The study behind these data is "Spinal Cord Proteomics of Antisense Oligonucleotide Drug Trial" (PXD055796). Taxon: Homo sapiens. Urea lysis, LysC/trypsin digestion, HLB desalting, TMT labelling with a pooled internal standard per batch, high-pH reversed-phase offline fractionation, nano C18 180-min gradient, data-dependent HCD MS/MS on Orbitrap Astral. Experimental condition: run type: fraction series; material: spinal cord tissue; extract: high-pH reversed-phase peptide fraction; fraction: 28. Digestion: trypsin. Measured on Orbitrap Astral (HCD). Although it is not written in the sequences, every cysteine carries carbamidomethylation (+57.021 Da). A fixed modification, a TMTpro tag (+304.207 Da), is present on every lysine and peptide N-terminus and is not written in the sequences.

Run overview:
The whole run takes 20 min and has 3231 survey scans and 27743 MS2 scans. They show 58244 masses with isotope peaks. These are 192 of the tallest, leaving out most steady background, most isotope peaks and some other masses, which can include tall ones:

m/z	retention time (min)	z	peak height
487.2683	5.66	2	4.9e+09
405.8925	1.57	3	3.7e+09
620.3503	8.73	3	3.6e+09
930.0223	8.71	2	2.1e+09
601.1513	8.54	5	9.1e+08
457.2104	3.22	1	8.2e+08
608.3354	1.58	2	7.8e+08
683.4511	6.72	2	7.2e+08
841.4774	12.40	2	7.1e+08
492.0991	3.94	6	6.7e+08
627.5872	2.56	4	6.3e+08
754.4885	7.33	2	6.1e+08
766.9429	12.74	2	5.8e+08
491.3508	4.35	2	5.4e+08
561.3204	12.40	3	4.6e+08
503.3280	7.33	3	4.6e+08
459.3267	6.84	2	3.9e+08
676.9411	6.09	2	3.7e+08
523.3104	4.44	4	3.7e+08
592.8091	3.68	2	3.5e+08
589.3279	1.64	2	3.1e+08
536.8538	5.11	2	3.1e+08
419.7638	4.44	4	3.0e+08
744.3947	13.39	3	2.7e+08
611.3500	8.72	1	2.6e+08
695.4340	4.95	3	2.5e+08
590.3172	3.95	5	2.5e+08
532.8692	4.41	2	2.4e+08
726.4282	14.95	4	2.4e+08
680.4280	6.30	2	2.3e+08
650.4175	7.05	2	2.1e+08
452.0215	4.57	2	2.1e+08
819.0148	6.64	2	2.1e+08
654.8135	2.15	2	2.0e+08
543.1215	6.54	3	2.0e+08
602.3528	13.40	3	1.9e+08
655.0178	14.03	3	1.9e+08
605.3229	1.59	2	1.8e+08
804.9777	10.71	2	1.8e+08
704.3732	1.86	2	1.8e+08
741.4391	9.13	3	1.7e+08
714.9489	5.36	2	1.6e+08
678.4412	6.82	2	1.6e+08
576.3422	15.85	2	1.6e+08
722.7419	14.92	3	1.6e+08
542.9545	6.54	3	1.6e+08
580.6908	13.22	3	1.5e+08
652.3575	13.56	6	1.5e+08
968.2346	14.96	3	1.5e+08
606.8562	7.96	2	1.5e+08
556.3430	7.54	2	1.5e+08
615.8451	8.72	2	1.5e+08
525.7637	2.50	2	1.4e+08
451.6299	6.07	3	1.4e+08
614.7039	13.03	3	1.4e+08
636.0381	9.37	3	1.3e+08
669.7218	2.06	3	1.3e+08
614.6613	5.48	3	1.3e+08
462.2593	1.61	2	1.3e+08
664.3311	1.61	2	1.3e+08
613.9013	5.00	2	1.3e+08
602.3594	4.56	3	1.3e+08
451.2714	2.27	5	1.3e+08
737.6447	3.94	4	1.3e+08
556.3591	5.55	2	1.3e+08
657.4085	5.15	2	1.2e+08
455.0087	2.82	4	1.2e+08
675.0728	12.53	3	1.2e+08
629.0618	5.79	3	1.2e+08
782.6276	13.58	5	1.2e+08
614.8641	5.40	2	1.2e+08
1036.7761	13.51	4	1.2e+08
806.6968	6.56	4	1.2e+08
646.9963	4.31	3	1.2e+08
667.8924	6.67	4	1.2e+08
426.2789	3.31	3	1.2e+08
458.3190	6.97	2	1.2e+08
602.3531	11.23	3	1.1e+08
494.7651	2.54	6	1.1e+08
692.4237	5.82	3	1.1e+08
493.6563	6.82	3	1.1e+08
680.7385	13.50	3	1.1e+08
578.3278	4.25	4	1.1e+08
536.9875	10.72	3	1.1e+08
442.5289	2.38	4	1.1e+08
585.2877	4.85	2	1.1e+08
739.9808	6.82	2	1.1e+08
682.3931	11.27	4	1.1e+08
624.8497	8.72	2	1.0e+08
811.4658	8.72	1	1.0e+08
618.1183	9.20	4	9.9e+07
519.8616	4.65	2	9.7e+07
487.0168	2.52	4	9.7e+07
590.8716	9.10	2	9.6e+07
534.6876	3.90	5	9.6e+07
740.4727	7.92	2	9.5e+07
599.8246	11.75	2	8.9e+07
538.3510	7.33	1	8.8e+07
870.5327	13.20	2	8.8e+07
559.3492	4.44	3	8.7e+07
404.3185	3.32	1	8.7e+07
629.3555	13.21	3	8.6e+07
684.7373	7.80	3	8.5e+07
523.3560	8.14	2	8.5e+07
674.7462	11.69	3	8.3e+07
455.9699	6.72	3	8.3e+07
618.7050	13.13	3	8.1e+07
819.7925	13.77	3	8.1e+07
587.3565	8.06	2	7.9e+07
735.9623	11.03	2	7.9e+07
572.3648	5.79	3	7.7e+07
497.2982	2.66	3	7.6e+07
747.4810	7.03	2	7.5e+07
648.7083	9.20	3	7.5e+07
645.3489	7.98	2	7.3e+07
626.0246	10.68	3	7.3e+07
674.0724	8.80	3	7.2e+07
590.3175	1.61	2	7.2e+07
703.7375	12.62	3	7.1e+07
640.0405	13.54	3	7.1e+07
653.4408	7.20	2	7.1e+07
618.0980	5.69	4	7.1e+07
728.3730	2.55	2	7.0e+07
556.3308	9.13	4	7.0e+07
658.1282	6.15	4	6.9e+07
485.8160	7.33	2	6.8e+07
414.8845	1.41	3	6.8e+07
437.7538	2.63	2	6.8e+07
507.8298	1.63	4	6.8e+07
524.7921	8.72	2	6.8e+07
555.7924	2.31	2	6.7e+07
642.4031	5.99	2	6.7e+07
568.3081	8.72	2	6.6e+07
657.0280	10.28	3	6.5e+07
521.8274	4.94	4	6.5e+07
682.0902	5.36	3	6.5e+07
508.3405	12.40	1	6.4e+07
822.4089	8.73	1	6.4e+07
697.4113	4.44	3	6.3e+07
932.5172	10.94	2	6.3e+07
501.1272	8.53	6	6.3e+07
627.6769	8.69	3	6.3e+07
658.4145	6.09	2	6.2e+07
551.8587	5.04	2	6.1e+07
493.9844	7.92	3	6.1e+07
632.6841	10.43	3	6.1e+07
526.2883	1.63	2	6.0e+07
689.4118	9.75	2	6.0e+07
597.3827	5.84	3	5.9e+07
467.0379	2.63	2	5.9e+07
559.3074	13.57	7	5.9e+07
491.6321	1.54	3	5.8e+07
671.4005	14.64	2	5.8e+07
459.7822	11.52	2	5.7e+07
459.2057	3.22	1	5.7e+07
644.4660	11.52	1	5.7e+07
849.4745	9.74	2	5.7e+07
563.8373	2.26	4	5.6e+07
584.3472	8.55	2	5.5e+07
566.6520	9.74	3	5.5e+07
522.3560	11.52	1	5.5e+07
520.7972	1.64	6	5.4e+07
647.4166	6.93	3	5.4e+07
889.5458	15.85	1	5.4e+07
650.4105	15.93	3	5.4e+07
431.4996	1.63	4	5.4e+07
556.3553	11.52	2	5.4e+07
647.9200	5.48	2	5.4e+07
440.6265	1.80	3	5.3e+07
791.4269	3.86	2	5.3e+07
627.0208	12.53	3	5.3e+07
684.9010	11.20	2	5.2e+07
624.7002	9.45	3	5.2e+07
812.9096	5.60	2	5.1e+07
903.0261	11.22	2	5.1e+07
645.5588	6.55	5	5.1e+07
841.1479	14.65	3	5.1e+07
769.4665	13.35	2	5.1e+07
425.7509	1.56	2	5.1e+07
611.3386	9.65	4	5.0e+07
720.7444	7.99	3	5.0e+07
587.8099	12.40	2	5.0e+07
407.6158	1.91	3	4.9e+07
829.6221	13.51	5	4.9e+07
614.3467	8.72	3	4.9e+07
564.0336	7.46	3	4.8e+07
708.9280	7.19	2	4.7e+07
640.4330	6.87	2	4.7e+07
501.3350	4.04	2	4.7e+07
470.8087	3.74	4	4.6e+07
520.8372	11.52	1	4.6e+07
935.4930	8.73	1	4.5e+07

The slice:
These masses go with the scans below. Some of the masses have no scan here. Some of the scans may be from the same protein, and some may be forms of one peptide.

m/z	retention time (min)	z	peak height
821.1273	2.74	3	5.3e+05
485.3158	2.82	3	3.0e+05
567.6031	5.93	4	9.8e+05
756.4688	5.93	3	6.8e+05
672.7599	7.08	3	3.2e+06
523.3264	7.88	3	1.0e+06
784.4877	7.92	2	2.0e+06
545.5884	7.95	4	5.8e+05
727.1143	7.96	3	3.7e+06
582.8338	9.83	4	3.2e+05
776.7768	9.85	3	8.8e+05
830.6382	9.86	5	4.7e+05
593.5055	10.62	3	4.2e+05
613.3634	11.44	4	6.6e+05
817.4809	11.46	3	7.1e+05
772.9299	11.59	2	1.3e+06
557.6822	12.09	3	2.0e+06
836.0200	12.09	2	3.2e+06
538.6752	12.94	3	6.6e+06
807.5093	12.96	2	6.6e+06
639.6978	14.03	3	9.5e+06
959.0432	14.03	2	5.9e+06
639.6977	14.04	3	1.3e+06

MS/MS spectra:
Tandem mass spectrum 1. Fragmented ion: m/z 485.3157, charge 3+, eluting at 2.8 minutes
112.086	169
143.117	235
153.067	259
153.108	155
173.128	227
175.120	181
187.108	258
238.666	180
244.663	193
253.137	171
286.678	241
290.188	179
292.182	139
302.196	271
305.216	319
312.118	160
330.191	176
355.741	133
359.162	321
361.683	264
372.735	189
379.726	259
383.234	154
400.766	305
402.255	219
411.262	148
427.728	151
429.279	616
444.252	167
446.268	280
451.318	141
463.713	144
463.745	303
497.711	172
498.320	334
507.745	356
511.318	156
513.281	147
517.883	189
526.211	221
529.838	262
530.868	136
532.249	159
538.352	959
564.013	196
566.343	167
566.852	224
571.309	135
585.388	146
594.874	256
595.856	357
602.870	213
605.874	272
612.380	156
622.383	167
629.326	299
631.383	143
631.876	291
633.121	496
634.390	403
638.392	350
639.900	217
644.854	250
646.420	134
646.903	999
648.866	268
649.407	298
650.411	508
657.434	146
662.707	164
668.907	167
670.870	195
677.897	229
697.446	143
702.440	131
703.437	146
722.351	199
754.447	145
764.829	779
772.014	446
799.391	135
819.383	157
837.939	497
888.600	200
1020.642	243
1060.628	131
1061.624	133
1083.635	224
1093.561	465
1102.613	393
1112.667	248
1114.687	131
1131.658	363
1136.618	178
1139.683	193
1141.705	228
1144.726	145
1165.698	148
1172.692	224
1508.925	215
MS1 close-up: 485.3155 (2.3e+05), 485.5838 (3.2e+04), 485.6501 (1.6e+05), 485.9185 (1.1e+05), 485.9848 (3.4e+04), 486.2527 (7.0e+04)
Best candidate: RAASLLSK (very low, 25%)
Explained peaks:
immonium R-17 112.086
b_3^2 302.196
whole tag 305.216
b_5^2 402.255
y_1 451.318
y_2 538.352
b_3-18 585.388

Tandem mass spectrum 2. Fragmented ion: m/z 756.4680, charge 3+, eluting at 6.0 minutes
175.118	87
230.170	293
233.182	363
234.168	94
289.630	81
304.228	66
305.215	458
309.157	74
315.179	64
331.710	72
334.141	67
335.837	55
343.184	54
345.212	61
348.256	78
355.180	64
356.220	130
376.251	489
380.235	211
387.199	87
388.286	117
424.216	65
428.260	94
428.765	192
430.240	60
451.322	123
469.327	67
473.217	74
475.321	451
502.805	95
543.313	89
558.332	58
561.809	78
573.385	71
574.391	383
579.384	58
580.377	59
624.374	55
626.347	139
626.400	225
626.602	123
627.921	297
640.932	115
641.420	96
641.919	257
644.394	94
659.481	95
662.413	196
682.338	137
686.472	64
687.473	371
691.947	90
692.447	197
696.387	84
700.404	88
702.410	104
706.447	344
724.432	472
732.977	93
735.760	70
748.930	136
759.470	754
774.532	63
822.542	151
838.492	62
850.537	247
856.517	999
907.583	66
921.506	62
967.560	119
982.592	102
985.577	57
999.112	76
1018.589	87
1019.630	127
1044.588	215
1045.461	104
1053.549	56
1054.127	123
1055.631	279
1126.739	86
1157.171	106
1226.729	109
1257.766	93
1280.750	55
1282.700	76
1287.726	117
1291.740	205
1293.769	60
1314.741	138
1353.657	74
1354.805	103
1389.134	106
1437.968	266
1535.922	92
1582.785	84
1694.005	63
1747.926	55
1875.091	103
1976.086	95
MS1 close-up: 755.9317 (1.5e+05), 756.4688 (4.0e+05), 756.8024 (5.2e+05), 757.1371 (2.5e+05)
Best candidate: AVVIYKEPPPNK (very high, 99%)
Explained peaks:
whole tag 305.215
int(PPN) 309.157
y_3^2 331.710
a_1 348.256
b_1 376.251
y_4^2 380.235
y_5^2 428.765
y_1 451.322
b_2 475.321
b_3 574.391
b_6^2 641.919
a_4 659.481
y_3 662.413
b_4 687.473
b_7^2 706.447
y_4 759.470
a_5 822.542
y_9-18^2 838.492
b_5 850.537
y_5 856.517
y_6-18 967.560
y_6 985.577
y_9 1694.005
y_11-17 1875.091

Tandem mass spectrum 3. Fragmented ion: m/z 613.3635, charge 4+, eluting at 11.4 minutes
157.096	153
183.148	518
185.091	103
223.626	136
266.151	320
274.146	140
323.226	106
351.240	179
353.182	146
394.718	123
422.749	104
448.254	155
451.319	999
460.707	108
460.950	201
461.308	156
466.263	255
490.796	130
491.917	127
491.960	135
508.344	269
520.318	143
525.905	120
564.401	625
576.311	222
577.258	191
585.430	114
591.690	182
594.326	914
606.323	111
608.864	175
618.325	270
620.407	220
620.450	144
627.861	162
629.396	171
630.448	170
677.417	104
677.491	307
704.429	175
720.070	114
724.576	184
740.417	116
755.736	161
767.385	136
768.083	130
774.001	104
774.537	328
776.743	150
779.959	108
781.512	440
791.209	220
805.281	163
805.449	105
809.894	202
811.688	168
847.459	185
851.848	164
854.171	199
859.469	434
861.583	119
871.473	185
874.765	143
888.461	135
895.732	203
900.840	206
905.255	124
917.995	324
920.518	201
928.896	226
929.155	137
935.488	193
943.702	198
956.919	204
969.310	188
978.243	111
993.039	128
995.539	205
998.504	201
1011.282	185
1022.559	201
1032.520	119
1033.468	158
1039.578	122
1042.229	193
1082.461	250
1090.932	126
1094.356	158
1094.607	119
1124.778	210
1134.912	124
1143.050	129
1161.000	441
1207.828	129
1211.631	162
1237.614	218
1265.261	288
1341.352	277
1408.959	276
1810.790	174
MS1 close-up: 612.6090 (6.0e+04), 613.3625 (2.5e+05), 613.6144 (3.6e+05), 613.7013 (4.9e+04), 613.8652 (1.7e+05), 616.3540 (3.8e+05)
Best candidate: MASPPAPSPAPPAISPIIK (high, 90%)
Explained peaks:
int(PPA) 266.151
int(ASPP) 353.182
y_1 451.319
y_2 564.401
b_3-18 576.311
b_3 594.326
precursor-18^4 608.864
y_9^2 620.407
y_3 677.491
y_4 774.537
b_6 859.469
y_5 861.583
b_10 1211.631

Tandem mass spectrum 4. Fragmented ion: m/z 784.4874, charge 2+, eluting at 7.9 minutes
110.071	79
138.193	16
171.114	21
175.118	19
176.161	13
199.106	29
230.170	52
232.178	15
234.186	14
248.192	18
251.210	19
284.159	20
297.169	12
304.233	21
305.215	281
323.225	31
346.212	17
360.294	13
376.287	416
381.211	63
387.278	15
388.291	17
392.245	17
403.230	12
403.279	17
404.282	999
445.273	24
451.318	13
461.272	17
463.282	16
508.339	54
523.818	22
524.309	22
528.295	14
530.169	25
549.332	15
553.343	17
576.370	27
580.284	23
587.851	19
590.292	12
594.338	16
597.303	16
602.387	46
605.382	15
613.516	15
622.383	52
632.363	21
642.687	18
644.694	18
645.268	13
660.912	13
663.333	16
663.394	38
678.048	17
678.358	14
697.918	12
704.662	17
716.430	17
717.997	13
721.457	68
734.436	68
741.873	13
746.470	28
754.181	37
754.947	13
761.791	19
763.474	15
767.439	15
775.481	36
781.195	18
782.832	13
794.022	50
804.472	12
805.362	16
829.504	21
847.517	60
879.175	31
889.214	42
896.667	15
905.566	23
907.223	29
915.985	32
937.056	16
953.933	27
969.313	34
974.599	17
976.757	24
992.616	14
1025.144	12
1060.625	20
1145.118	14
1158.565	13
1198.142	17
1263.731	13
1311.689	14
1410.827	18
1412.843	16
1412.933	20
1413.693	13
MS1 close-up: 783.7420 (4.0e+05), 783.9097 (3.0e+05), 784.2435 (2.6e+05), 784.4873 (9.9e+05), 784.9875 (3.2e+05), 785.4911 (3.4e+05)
Best candidate: SALSAIVNGK (very high, 99%)
Explained peaks:
whole tag 305.215
b_1 392.245
b_2-18 445.273
y_1 451.318
b_2 463.282
y_2 508.339
y_8^2 553.343
b_3 576.370
y_3 622.383
b_4 663.394
b_5-18 716.430
y_4 721.457
b_5 734.436
precursor-18^2 775.481
b_6-18 829.504
b_6 847.517
y_6 905.566
y_7-18 974.599
y_7 992.616
b_8 1060.625

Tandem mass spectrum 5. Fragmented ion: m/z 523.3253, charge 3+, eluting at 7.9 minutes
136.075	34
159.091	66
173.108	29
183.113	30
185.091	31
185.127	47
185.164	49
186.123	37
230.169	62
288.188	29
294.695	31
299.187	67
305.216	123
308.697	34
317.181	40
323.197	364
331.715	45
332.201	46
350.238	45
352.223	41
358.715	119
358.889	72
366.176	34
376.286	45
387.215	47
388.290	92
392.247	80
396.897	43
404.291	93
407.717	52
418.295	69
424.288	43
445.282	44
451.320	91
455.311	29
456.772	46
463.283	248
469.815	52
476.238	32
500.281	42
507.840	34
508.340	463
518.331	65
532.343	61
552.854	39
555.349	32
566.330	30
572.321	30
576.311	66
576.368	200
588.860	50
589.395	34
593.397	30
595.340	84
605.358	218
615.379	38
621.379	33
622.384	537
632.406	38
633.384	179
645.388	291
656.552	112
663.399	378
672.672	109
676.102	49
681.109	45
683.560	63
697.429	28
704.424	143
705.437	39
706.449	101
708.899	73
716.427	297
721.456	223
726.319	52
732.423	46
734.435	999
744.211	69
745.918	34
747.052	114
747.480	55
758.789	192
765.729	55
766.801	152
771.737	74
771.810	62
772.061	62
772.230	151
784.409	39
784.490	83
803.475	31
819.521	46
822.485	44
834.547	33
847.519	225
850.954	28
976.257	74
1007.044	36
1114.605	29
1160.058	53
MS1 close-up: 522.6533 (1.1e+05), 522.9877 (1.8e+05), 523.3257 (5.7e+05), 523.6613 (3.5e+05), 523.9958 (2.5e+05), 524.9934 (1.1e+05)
Same neutral mass as scan 4, in a different charge state and at about the same time. The peaks in common include scan 4's b_3, b_4, b_5, b_6, y_1, y_2, y_3 and y_4.
Best candidate: SALSAIVNGK (very high, 99%)
Explained peaks:
int(AL) 185.127
whole tag 305.216
b_1 392.247
y_1 451.320
b_2 463.283
y_2 508.340
b_3 576.368
y_9^2 588.860
y_3-17 605.358
y_3 622.384
b_4-18 645.388
b_4 663.399
y_4-17 704.424
b_5-18 716.427
y_4 721.456
b_5 734.435
precursor^2 784.490
a_6 819.521
b_6 847.519

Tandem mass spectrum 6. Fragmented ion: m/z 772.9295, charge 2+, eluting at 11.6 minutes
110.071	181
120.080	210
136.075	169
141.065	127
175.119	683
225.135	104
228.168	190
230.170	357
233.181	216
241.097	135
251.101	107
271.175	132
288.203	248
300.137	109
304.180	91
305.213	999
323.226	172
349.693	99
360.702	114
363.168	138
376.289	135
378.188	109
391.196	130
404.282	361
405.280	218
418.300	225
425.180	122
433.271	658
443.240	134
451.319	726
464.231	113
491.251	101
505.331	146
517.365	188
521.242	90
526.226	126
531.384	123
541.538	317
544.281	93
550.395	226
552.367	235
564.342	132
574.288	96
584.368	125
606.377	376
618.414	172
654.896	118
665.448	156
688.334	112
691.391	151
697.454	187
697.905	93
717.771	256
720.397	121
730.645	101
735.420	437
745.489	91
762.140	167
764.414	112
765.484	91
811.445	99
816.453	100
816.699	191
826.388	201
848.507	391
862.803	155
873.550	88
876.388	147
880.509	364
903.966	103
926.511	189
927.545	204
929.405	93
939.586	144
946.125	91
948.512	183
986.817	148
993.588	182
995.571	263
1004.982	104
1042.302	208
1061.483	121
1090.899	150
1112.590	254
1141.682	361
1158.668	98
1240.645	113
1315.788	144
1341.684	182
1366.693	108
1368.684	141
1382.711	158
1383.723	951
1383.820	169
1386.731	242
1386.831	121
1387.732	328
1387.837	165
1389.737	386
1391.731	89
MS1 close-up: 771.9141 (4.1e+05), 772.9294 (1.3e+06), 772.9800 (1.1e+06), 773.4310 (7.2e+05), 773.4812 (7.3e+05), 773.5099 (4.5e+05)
Best candidate: QWTFNYILR (very high, 99%)
Explained peaks:
immonium F 120.080
immonium Y 136.075
y_1 175.119
y_2-17 271.175
y_2 288.203
whole tag 305.213
a_1 405.280
b_1 433.271
y_4 564.342
b_3 720.397
precursor-17^2 764.414
y_7 926.511
y_8 1112.590
b_7-17 1240.645
Another precursor seems to contribute: VLTFDLTK (2+, m/z 772.98): y_1 451.319, b_2 517.365, y_2 552.367, b_3 618.414, y_3 665.448, b_4 765.484, b_5 880.509, y_5 927.545, b_6 993.588, y_7 1141.682

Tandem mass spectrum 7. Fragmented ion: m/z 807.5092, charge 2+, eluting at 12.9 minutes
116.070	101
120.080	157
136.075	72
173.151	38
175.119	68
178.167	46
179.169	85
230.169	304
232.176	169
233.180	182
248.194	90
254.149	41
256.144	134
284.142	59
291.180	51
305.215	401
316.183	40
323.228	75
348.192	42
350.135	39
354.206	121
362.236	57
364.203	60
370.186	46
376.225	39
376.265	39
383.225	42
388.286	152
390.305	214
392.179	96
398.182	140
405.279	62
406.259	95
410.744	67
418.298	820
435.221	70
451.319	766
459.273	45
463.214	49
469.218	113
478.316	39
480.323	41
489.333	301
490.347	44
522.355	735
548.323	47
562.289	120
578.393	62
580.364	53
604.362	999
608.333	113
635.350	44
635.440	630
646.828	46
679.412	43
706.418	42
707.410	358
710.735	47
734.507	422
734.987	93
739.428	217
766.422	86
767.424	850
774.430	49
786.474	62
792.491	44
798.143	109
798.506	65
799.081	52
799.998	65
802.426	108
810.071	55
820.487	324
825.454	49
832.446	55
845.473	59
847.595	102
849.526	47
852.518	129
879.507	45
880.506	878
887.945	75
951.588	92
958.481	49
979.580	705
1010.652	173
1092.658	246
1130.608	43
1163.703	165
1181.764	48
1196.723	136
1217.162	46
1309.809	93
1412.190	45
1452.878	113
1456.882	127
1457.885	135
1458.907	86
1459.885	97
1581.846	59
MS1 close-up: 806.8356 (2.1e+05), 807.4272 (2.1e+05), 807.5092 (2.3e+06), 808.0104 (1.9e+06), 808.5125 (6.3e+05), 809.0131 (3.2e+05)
Best candidate: LADYLVLAK (very high, 99%)
Explained peaks:
immonium Y 136.075
whole tag 305.215
int(ADY) 350.135
int(YLV) 376.225
a_1 390.305
int(DYL) 392.179
b_1 418.298
y_1 451.319
int(ADYL) 463.214
b_2 489.333
y_2 522.355
b_3 604.362
y_3 635.440
y_4 734.507
a_4 739.428
b_4 767.424
precursor-18^2 798.506
y_5 847.595
a_5 852.518
b_5 880.506
a_6 951.588
b_6 979.580
y_6 1010.652
b_7 1092.658
b_8 1163.703
y_8 1196.723

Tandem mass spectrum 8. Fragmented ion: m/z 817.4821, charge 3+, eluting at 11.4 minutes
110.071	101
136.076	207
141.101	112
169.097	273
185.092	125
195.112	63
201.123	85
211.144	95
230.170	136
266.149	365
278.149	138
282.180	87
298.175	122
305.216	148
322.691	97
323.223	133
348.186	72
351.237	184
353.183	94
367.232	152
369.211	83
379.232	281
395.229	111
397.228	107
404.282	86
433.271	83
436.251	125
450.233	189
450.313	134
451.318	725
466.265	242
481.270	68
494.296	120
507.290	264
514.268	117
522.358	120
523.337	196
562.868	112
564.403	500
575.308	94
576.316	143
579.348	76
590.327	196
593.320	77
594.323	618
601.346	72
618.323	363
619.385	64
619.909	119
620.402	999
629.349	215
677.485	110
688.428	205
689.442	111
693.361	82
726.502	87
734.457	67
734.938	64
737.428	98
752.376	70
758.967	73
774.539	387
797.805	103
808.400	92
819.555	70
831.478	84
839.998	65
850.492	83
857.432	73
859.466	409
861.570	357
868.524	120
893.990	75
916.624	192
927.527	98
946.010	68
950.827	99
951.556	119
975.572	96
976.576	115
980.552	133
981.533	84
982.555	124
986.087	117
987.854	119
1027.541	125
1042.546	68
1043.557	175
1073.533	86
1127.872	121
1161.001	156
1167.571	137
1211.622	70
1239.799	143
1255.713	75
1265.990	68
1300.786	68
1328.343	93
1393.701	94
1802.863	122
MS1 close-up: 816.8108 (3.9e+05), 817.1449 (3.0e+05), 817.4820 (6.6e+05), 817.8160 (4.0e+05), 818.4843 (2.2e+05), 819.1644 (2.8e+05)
The same neutral mass as scan 3, at another charge and at about the same time. Shared peaks include that scan's b_3, b_6, y_1, y_2, y_3, y_4, y_5 and y_9^2.
Best candidate: MASPPAPSPAPPAISPIIK (very high, 99%)
Explained peaks:
int(PPA) 266.149
int(PAI) 282.180
int(ISP) 298.175
whole tag 305.216
int(ASPP) 353.183
int(PAIS) 369.211
int(PPAI) 379.232
b_1 436.251
int(PPAPS) 450.233
y_1 451.318
int(PPAIS) 466.265
b_2 507.290
y_8-18^2 562.868
y_2 564.403
b_3-18 576.316
int(PAISPI) 579.348
b_3 594.323
y_9^2 620.402
y_3 677.485
y_4 774.539
b_6 859.466
y_5 861.570
b_8 1043.557
y_9 1239.799

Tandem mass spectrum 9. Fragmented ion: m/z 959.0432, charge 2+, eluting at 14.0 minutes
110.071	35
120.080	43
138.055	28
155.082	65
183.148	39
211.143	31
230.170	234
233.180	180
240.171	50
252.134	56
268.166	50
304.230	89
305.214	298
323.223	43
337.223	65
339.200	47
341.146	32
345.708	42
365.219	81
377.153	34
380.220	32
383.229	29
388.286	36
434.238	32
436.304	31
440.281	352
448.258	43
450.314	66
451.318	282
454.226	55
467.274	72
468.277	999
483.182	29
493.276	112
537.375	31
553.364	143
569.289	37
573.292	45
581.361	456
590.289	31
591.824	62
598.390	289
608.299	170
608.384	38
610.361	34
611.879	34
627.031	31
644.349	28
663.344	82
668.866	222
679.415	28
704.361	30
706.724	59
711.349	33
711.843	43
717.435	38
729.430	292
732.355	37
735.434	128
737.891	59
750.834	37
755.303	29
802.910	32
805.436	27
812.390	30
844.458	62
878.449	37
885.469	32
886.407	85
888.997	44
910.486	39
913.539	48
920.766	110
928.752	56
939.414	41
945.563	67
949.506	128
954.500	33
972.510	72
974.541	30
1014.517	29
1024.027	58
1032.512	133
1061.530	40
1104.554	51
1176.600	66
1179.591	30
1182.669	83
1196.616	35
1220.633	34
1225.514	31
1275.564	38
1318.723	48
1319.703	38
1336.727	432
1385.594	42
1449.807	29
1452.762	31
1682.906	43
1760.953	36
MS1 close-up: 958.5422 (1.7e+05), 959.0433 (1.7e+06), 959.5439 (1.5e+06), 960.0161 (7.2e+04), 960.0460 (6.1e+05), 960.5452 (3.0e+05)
Best candidate: YLPGPLQDMFK (very high, 99%)
Explained peaks:
immonium F 120.080
int(PG) 155.082
int(LP-28) 183.148
int(LP) 211.143
int(PGP) 252.134
int(LPG) 268.166
whole tag 305.214
int(PLQ) 339.200
int(LPGP) 365.219
a_1 440.281
y_1 451.318
int(PLQD) 454.226
b_1 468.277
int(PGPLQ) 493.276
a_2 553.364
b_2 581.361
y_7^2 591.824
y_2 598.390
int(PGPLQD) 608.299
y_9^2 668.866
b_4-18 717.435
y_3 729.430
b_4 735.434
y_4 844.458
b_6 945.563
y_5-18 954.500
y_5 972.510
y_7 1182.669
y_9-18 1318.723
b_9 1319.703
y_9 1336.727
y_10 1449.807

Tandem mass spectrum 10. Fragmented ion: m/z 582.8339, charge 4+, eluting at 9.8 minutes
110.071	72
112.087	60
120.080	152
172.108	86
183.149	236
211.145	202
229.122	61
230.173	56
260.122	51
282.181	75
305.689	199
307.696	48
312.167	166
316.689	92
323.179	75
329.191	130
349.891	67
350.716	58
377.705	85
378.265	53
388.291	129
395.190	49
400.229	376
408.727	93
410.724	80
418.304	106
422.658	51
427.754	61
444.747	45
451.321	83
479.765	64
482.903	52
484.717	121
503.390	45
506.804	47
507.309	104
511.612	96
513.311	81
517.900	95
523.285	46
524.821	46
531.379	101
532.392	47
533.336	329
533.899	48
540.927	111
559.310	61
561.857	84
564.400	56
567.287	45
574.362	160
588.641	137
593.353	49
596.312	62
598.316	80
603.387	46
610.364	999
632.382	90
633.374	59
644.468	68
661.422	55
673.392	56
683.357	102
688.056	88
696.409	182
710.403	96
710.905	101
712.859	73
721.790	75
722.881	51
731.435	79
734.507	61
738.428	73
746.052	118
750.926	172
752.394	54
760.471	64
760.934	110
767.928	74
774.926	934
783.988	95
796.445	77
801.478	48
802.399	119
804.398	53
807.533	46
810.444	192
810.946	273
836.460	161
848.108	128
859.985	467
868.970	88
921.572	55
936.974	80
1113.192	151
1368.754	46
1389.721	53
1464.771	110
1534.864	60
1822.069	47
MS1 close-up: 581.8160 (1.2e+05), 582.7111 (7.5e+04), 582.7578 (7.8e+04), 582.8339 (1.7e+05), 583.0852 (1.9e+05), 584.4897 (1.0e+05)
Best candidate: ILIYNRPNMEAVPLAPGR (very high, 99%)
Explained peaks:
immonium R-17 112.087
int(PLA) 282.181
y_6^2 305.689
y_3-17 312.167
y_3 329.191
y_4 400.229
b_1 418.304
a_2 503.390
y_5 513.311
b_2 531.379
y_6 610.364
b_3 644.468
b_9^2 710.403
b_9^2+i 710.905
y_14-18^2 752.394
b_10^2 774.926
b_4 807.533
b_11^2 810.444
b_11^2+i 810.946
b_12^2 859.985
b_5 921.572
y_13-18 1389.721

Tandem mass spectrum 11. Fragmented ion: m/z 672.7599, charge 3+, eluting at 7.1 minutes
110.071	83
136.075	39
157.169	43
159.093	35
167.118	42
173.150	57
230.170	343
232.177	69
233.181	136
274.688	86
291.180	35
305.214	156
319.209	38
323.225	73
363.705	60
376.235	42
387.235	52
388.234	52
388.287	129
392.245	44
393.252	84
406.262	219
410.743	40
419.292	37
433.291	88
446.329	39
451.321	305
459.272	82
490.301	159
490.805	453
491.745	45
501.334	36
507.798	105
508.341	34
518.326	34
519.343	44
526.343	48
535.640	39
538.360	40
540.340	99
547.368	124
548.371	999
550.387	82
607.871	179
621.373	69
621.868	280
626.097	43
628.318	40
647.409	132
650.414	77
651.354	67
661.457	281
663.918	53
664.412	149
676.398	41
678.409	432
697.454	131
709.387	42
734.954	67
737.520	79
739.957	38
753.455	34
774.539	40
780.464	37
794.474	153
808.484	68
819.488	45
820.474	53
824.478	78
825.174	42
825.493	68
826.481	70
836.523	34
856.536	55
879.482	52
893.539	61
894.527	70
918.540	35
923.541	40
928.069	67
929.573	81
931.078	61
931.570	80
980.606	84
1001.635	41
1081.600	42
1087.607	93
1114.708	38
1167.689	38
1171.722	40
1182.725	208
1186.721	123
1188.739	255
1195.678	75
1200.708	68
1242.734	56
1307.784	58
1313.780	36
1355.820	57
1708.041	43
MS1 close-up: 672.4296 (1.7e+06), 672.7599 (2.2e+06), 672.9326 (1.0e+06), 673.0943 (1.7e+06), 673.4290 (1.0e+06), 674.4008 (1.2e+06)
Best candidate: KQDVYLLPK (very high, 99%)
Explained peaks:
immonium Y 136.075
y_2^2 274.688
whole tag 305.214
b_2^2 433.291
y_1 451.321
b_3^2 490.805
b_4^2 540.340
y_2 548.371
b_5^2 621.868
y_3 661.457
b_6^2 678.409
b_7^2 734.954
b_1 737.520
y_4 774.539
b_3 980.606
b_5 1242.734
b_6 1355.820

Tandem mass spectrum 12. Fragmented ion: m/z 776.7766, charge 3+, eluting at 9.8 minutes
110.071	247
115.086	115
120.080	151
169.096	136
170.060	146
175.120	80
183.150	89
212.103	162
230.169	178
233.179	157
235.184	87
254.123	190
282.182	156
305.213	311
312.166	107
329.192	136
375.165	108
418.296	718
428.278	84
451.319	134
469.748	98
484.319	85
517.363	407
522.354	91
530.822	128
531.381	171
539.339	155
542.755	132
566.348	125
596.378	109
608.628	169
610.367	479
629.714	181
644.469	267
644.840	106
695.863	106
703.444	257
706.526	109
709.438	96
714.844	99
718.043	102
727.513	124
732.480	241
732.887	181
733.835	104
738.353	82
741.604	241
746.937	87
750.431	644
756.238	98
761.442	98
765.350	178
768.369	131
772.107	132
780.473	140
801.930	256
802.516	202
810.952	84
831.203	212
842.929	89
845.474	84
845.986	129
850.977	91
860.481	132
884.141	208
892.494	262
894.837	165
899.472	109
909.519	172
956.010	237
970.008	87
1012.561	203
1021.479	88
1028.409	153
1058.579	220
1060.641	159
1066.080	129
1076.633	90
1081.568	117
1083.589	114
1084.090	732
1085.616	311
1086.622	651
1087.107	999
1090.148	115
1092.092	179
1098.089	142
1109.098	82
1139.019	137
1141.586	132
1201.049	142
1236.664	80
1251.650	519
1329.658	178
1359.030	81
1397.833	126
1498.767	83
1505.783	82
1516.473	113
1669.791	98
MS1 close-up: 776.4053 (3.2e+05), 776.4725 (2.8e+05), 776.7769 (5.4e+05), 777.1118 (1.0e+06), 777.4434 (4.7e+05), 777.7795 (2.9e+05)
Same neutral mass as scan 10, in a different charge state and at about the same time. The peaks in common include scan 10's b_1, b_2, b_3, y_3 and y_6.
Best candidate: ILIYNRPNMEAVPLAPGR (very high, 99%)
Explained peaks:
y_1 175.120
int(PLA) 282.182
whole tag 305.213
y_3-17 312.166
y_3 329.192
b_1 418.296
b_6-17^2 530.822
b_2 531.381
b_6^2 539.339
y_6 610.367
b_3 644.469
y_13-17^2 695.863
y_7 709.438
y_8 780.473
b_11-17^2 801.930
y_15^2 842.929
b_12-18^2 850.977
y_9-17 892.494
y_16^2 899.472
y_9 909.519
y_17^2 956.010
b_6-17 1060.641
y_12 1251.650

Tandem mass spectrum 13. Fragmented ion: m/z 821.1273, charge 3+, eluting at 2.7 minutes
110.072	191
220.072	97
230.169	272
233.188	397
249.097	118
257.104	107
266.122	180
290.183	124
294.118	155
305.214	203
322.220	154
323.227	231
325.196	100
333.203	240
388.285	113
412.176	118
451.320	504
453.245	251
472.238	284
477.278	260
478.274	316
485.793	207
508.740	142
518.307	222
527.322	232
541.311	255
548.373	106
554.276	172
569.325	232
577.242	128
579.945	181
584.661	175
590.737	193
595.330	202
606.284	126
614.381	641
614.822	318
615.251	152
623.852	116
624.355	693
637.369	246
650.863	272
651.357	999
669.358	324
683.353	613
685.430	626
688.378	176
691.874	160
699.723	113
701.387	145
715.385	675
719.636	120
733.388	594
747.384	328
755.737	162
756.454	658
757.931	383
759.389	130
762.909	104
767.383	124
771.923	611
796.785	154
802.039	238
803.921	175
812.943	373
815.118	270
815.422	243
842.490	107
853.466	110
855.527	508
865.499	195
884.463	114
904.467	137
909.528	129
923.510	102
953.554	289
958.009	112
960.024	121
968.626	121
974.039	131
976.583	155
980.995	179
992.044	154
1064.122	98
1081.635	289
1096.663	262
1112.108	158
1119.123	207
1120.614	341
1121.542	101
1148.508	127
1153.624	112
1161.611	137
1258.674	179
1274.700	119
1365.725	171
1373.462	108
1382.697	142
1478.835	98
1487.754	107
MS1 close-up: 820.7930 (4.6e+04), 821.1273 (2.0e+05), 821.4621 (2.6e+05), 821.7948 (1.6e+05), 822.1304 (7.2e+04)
Best candidate: unknown

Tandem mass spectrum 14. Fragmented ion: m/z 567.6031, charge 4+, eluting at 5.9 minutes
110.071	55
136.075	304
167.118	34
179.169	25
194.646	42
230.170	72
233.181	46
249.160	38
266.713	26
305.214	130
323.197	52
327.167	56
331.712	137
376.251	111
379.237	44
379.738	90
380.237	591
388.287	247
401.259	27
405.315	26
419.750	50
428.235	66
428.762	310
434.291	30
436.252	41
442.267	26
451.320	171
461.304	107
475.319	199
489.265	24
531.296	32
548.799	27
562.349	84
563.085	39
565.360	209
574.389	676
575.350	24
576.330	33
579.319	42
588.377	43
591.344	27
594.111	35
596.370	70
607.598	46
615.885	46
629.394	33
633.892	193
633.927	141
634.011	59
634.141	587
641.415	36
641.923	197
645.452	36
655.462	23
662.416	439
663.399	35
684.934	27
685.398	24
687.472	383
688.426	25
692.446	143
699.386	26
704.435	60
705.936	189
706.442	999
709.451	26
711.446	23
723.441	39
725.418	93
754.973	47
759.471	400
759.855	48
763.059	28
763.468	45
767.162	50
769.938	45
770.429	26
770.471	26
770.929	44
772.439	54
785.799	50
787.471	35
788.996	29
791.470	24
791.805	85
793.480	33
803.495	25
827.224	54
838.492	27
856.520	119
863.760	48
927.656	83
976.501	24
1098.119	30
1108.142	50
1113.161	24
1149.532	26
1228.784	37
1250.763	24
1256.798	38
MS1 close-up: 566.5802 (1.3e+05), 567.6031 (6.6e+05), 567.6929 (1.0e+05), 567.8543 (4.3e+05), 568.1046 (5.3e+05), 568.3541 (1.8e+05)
Same neutral mass as scan 2, in a different charge state and at about the same time. Recurring here: scan 2's b_7^2, y_1, y_3, y_3^2, y_4, y_4^2, y_5 and y_5^2.
Best candidate: AVVIYKEPPPNK (very high, 99%)
Explained peaks:
immonium Y 136.075
whole tag 305.214
y_3-17^2 323.197
y_3^2 331.712
b_1 376.251
y_4^2 380.237
y_5^2 428.762
y_1-17 434.291
y_1 451.320
b_2 475.319
int(KE) 562.349
y_2 565.360
b_3 574.389
int(YK) 596.370
b_6^2 641.923
y_3 662.416
b_4 687.472
b_7^2 706.442
int(YKE) 725.418
b_8^2 754.973
y_4 759.471
b_9^2 803.495
y_5 856.520

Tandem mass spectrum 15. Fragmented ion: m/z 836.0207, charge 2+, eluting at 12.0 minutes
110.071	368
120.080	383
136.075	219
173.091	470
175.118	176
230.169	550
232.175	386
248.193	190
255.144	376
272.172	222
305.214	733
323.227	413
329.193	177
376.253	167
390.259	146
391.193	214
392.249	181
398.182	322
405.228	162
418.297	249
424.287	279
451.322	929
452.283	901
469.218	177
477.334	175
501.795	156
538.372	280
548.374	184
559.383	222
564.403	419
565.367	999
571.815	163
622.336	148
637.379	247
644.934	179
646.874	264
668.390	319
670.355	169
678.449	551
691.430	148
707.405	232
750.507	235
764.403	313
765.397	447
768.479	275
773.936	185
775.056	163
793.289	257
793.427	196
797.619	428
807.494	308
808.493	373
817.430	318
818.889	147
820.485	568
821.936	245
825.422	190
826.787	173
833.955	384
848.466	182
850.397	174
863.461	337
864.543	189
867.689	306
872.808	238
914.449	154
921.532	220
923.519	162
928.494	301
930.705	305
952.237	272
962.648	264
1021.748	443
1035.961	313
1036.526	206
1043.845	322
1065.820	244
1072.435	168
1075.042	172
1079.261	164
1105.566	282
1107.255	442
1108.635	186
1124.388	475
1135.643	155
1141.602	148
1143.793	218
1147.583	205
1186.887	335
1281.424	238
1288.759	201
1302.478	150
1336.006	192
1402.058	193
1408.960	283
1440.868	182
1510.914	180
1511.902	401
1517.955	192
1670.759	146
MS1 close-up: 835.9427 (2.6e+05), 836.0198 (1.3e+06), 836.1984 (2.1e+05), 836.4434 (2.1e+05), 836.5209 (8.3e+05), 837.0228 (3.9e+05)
Best candidate: FLLENSVLK (very high, 99%)
Explained peaks:
immonium F 120.080
whole tag 305.214
a_1 424.287
y_1 451.322
b_1 452.283
y_2 564.403
b_2 565.367
b_3 678.449
y_4 750.507
b_4 807.494
y_5 864.543
b_5 921.532

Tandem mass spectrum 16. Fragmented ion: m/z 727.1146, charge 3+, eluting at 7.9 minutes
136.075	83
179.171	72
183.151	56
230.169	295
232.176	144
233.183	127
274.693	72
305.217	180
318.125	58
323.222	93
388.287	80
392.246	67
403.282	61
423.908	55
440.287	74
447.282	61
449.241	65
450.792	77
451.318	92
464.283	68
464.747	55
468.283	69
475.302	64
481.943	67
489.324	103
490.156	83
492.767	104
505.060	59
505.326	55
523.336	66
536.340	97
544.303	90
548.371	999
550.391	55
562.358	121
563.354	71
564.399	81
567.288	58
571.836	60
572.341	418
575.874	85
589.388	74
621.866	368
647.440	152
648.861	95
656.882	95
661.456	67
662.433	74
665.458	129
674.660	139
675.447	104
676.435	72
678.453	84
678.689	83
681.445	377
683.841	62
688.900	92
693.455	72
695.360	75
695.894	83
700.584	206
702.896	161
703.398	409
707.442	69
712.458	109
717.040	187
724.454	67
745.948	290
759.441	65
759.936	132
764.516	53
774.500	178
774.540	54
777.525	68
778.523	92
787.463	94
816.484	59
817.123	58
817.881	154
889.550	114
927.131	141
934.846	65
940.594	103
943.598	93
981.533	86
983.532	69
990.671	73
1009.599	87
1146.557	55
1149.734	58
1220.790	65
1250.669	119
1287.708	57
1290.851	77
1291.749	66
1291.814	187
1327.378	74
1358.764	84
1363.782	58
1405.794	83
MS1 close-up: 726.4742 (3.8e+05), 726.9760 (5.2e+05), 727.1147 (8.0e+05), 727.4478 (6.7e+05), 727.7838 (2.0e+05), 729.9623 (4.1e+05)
Relative to scan 11, the neutral mass is about 163.06 Da heavier. Shared peaks include scan 11's y_1, y_2, y_2^2, y_3 and y_4. Shifted by that mass, divided by the ion's charge: scan 11's b_3^2 to 572.341 (b_4^2 here), b_4^2 to 621.866 (b_5^2 here), b_5 to 1405.794 (b_6 here), b_5^2 to 703.398 (b_6^2 here), b_6^2 to 759.936 (b_7^2 here).
Best candidate: YKQDVYLLPK (very high, 99%)
Explained peaks:
immonium Y 136.075
y_2^2 274.693
a_1 440.287
b_2^2 450.792
y_1 451.318
b_1 468.283
y_2 548.371
b_4^2 572.341
b_5^2 621.866
y_3 661.456
b_6^2 703.398
b_7^2 759.936
y_4 774.540
b_8^2 816.484
b_6 1405.794

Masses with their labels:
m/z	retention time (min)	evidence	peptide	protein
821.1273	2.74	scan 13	unknown	-
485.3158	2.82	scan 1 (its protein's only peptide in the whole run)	RAASLLSK (only a guess)	PHKB, if the peptide is right (rests on one peptide)
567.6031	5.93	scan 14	AVVIYKEPPPNK	ACSBG1
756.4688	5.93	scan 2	AVVIYKEPPPNK	ACSBG1
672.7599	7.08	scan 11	KQDVYLLPK	AHCYL1 (or a close relative)
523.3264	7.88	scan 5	SALSAIVNGK	ACSS3
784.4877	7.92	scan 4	SALSAIVNGK	ACSS3
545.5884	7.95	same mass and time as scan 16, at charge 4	YKQDVYLLPK	AHCYL1 (or a close relative)
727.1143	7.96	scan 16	YKQDVYLLPK	AHCYL1 (or a close relative)
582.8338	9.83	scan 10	ILIYNRPNMEAVPLAPGR	ACSS3
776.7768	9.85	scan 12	ILIYNRPNMEAVPLAPGR	ACSS3
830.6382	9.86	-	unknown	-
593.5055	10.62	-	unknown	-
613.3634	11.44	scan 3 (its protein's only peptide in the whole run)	MASPPAPSPAPPAISPIIK	CDC42EP1 (rests on one peptide)
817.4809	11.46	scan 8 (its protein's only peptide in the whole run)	MASPPAPSPAPPAISPIIK	CDC42EP1 (rests on one peptide)
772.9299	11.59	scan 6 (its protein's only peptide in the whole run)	QWTFNYILR	RABL6 (rests on one peptide)
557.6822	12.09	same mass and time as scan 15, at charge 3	FLLENSVLK	RABGGTA
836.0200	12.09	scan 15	FLLENSVLK	RABGGTA
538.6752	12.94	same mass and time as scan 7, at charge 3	LADYLVLAK	ACSBG1
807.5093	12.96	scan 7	LADYLVLAK	ACSBG1
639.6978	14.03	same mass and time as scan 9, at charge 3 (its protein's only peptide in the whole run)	YLPGPLQDMFK	CPLX2 (rests on one peptide)
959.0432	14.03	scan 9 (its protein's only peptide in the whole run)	YLPGPLQDMFK	CPLX2 (rests on one peptide)
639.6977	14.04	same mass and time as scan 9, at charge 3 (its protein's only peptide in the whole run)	YLPGPLQDMFK	CPLX2 (rests on one peptide)

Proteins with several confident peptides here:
- Scans 2, 7 and 14: 2 peptides of Long-chain-fatty-acid--CoA ligase ACSBG1 (ACSBG1, Q96GR2). These scans cover residues 231-242 and 427-435 of its 724 residues.
- Scans 4, 5, 10 and 12: 2 peptides of Acyl-CoA synthetase short-chain family member 3, mitochondrial (ACSS3, Q9H6R3). These scans cover residues 252-269 and 653-662 of its 686 residues.
- Scans 11 and 16: 2 peptides of S-adenosylhomocysteine hydrolase-like protein 1 (AHCYL1, O43865). These scans cover residues 477-486 of its 530 residues. Each could also come from a close relative.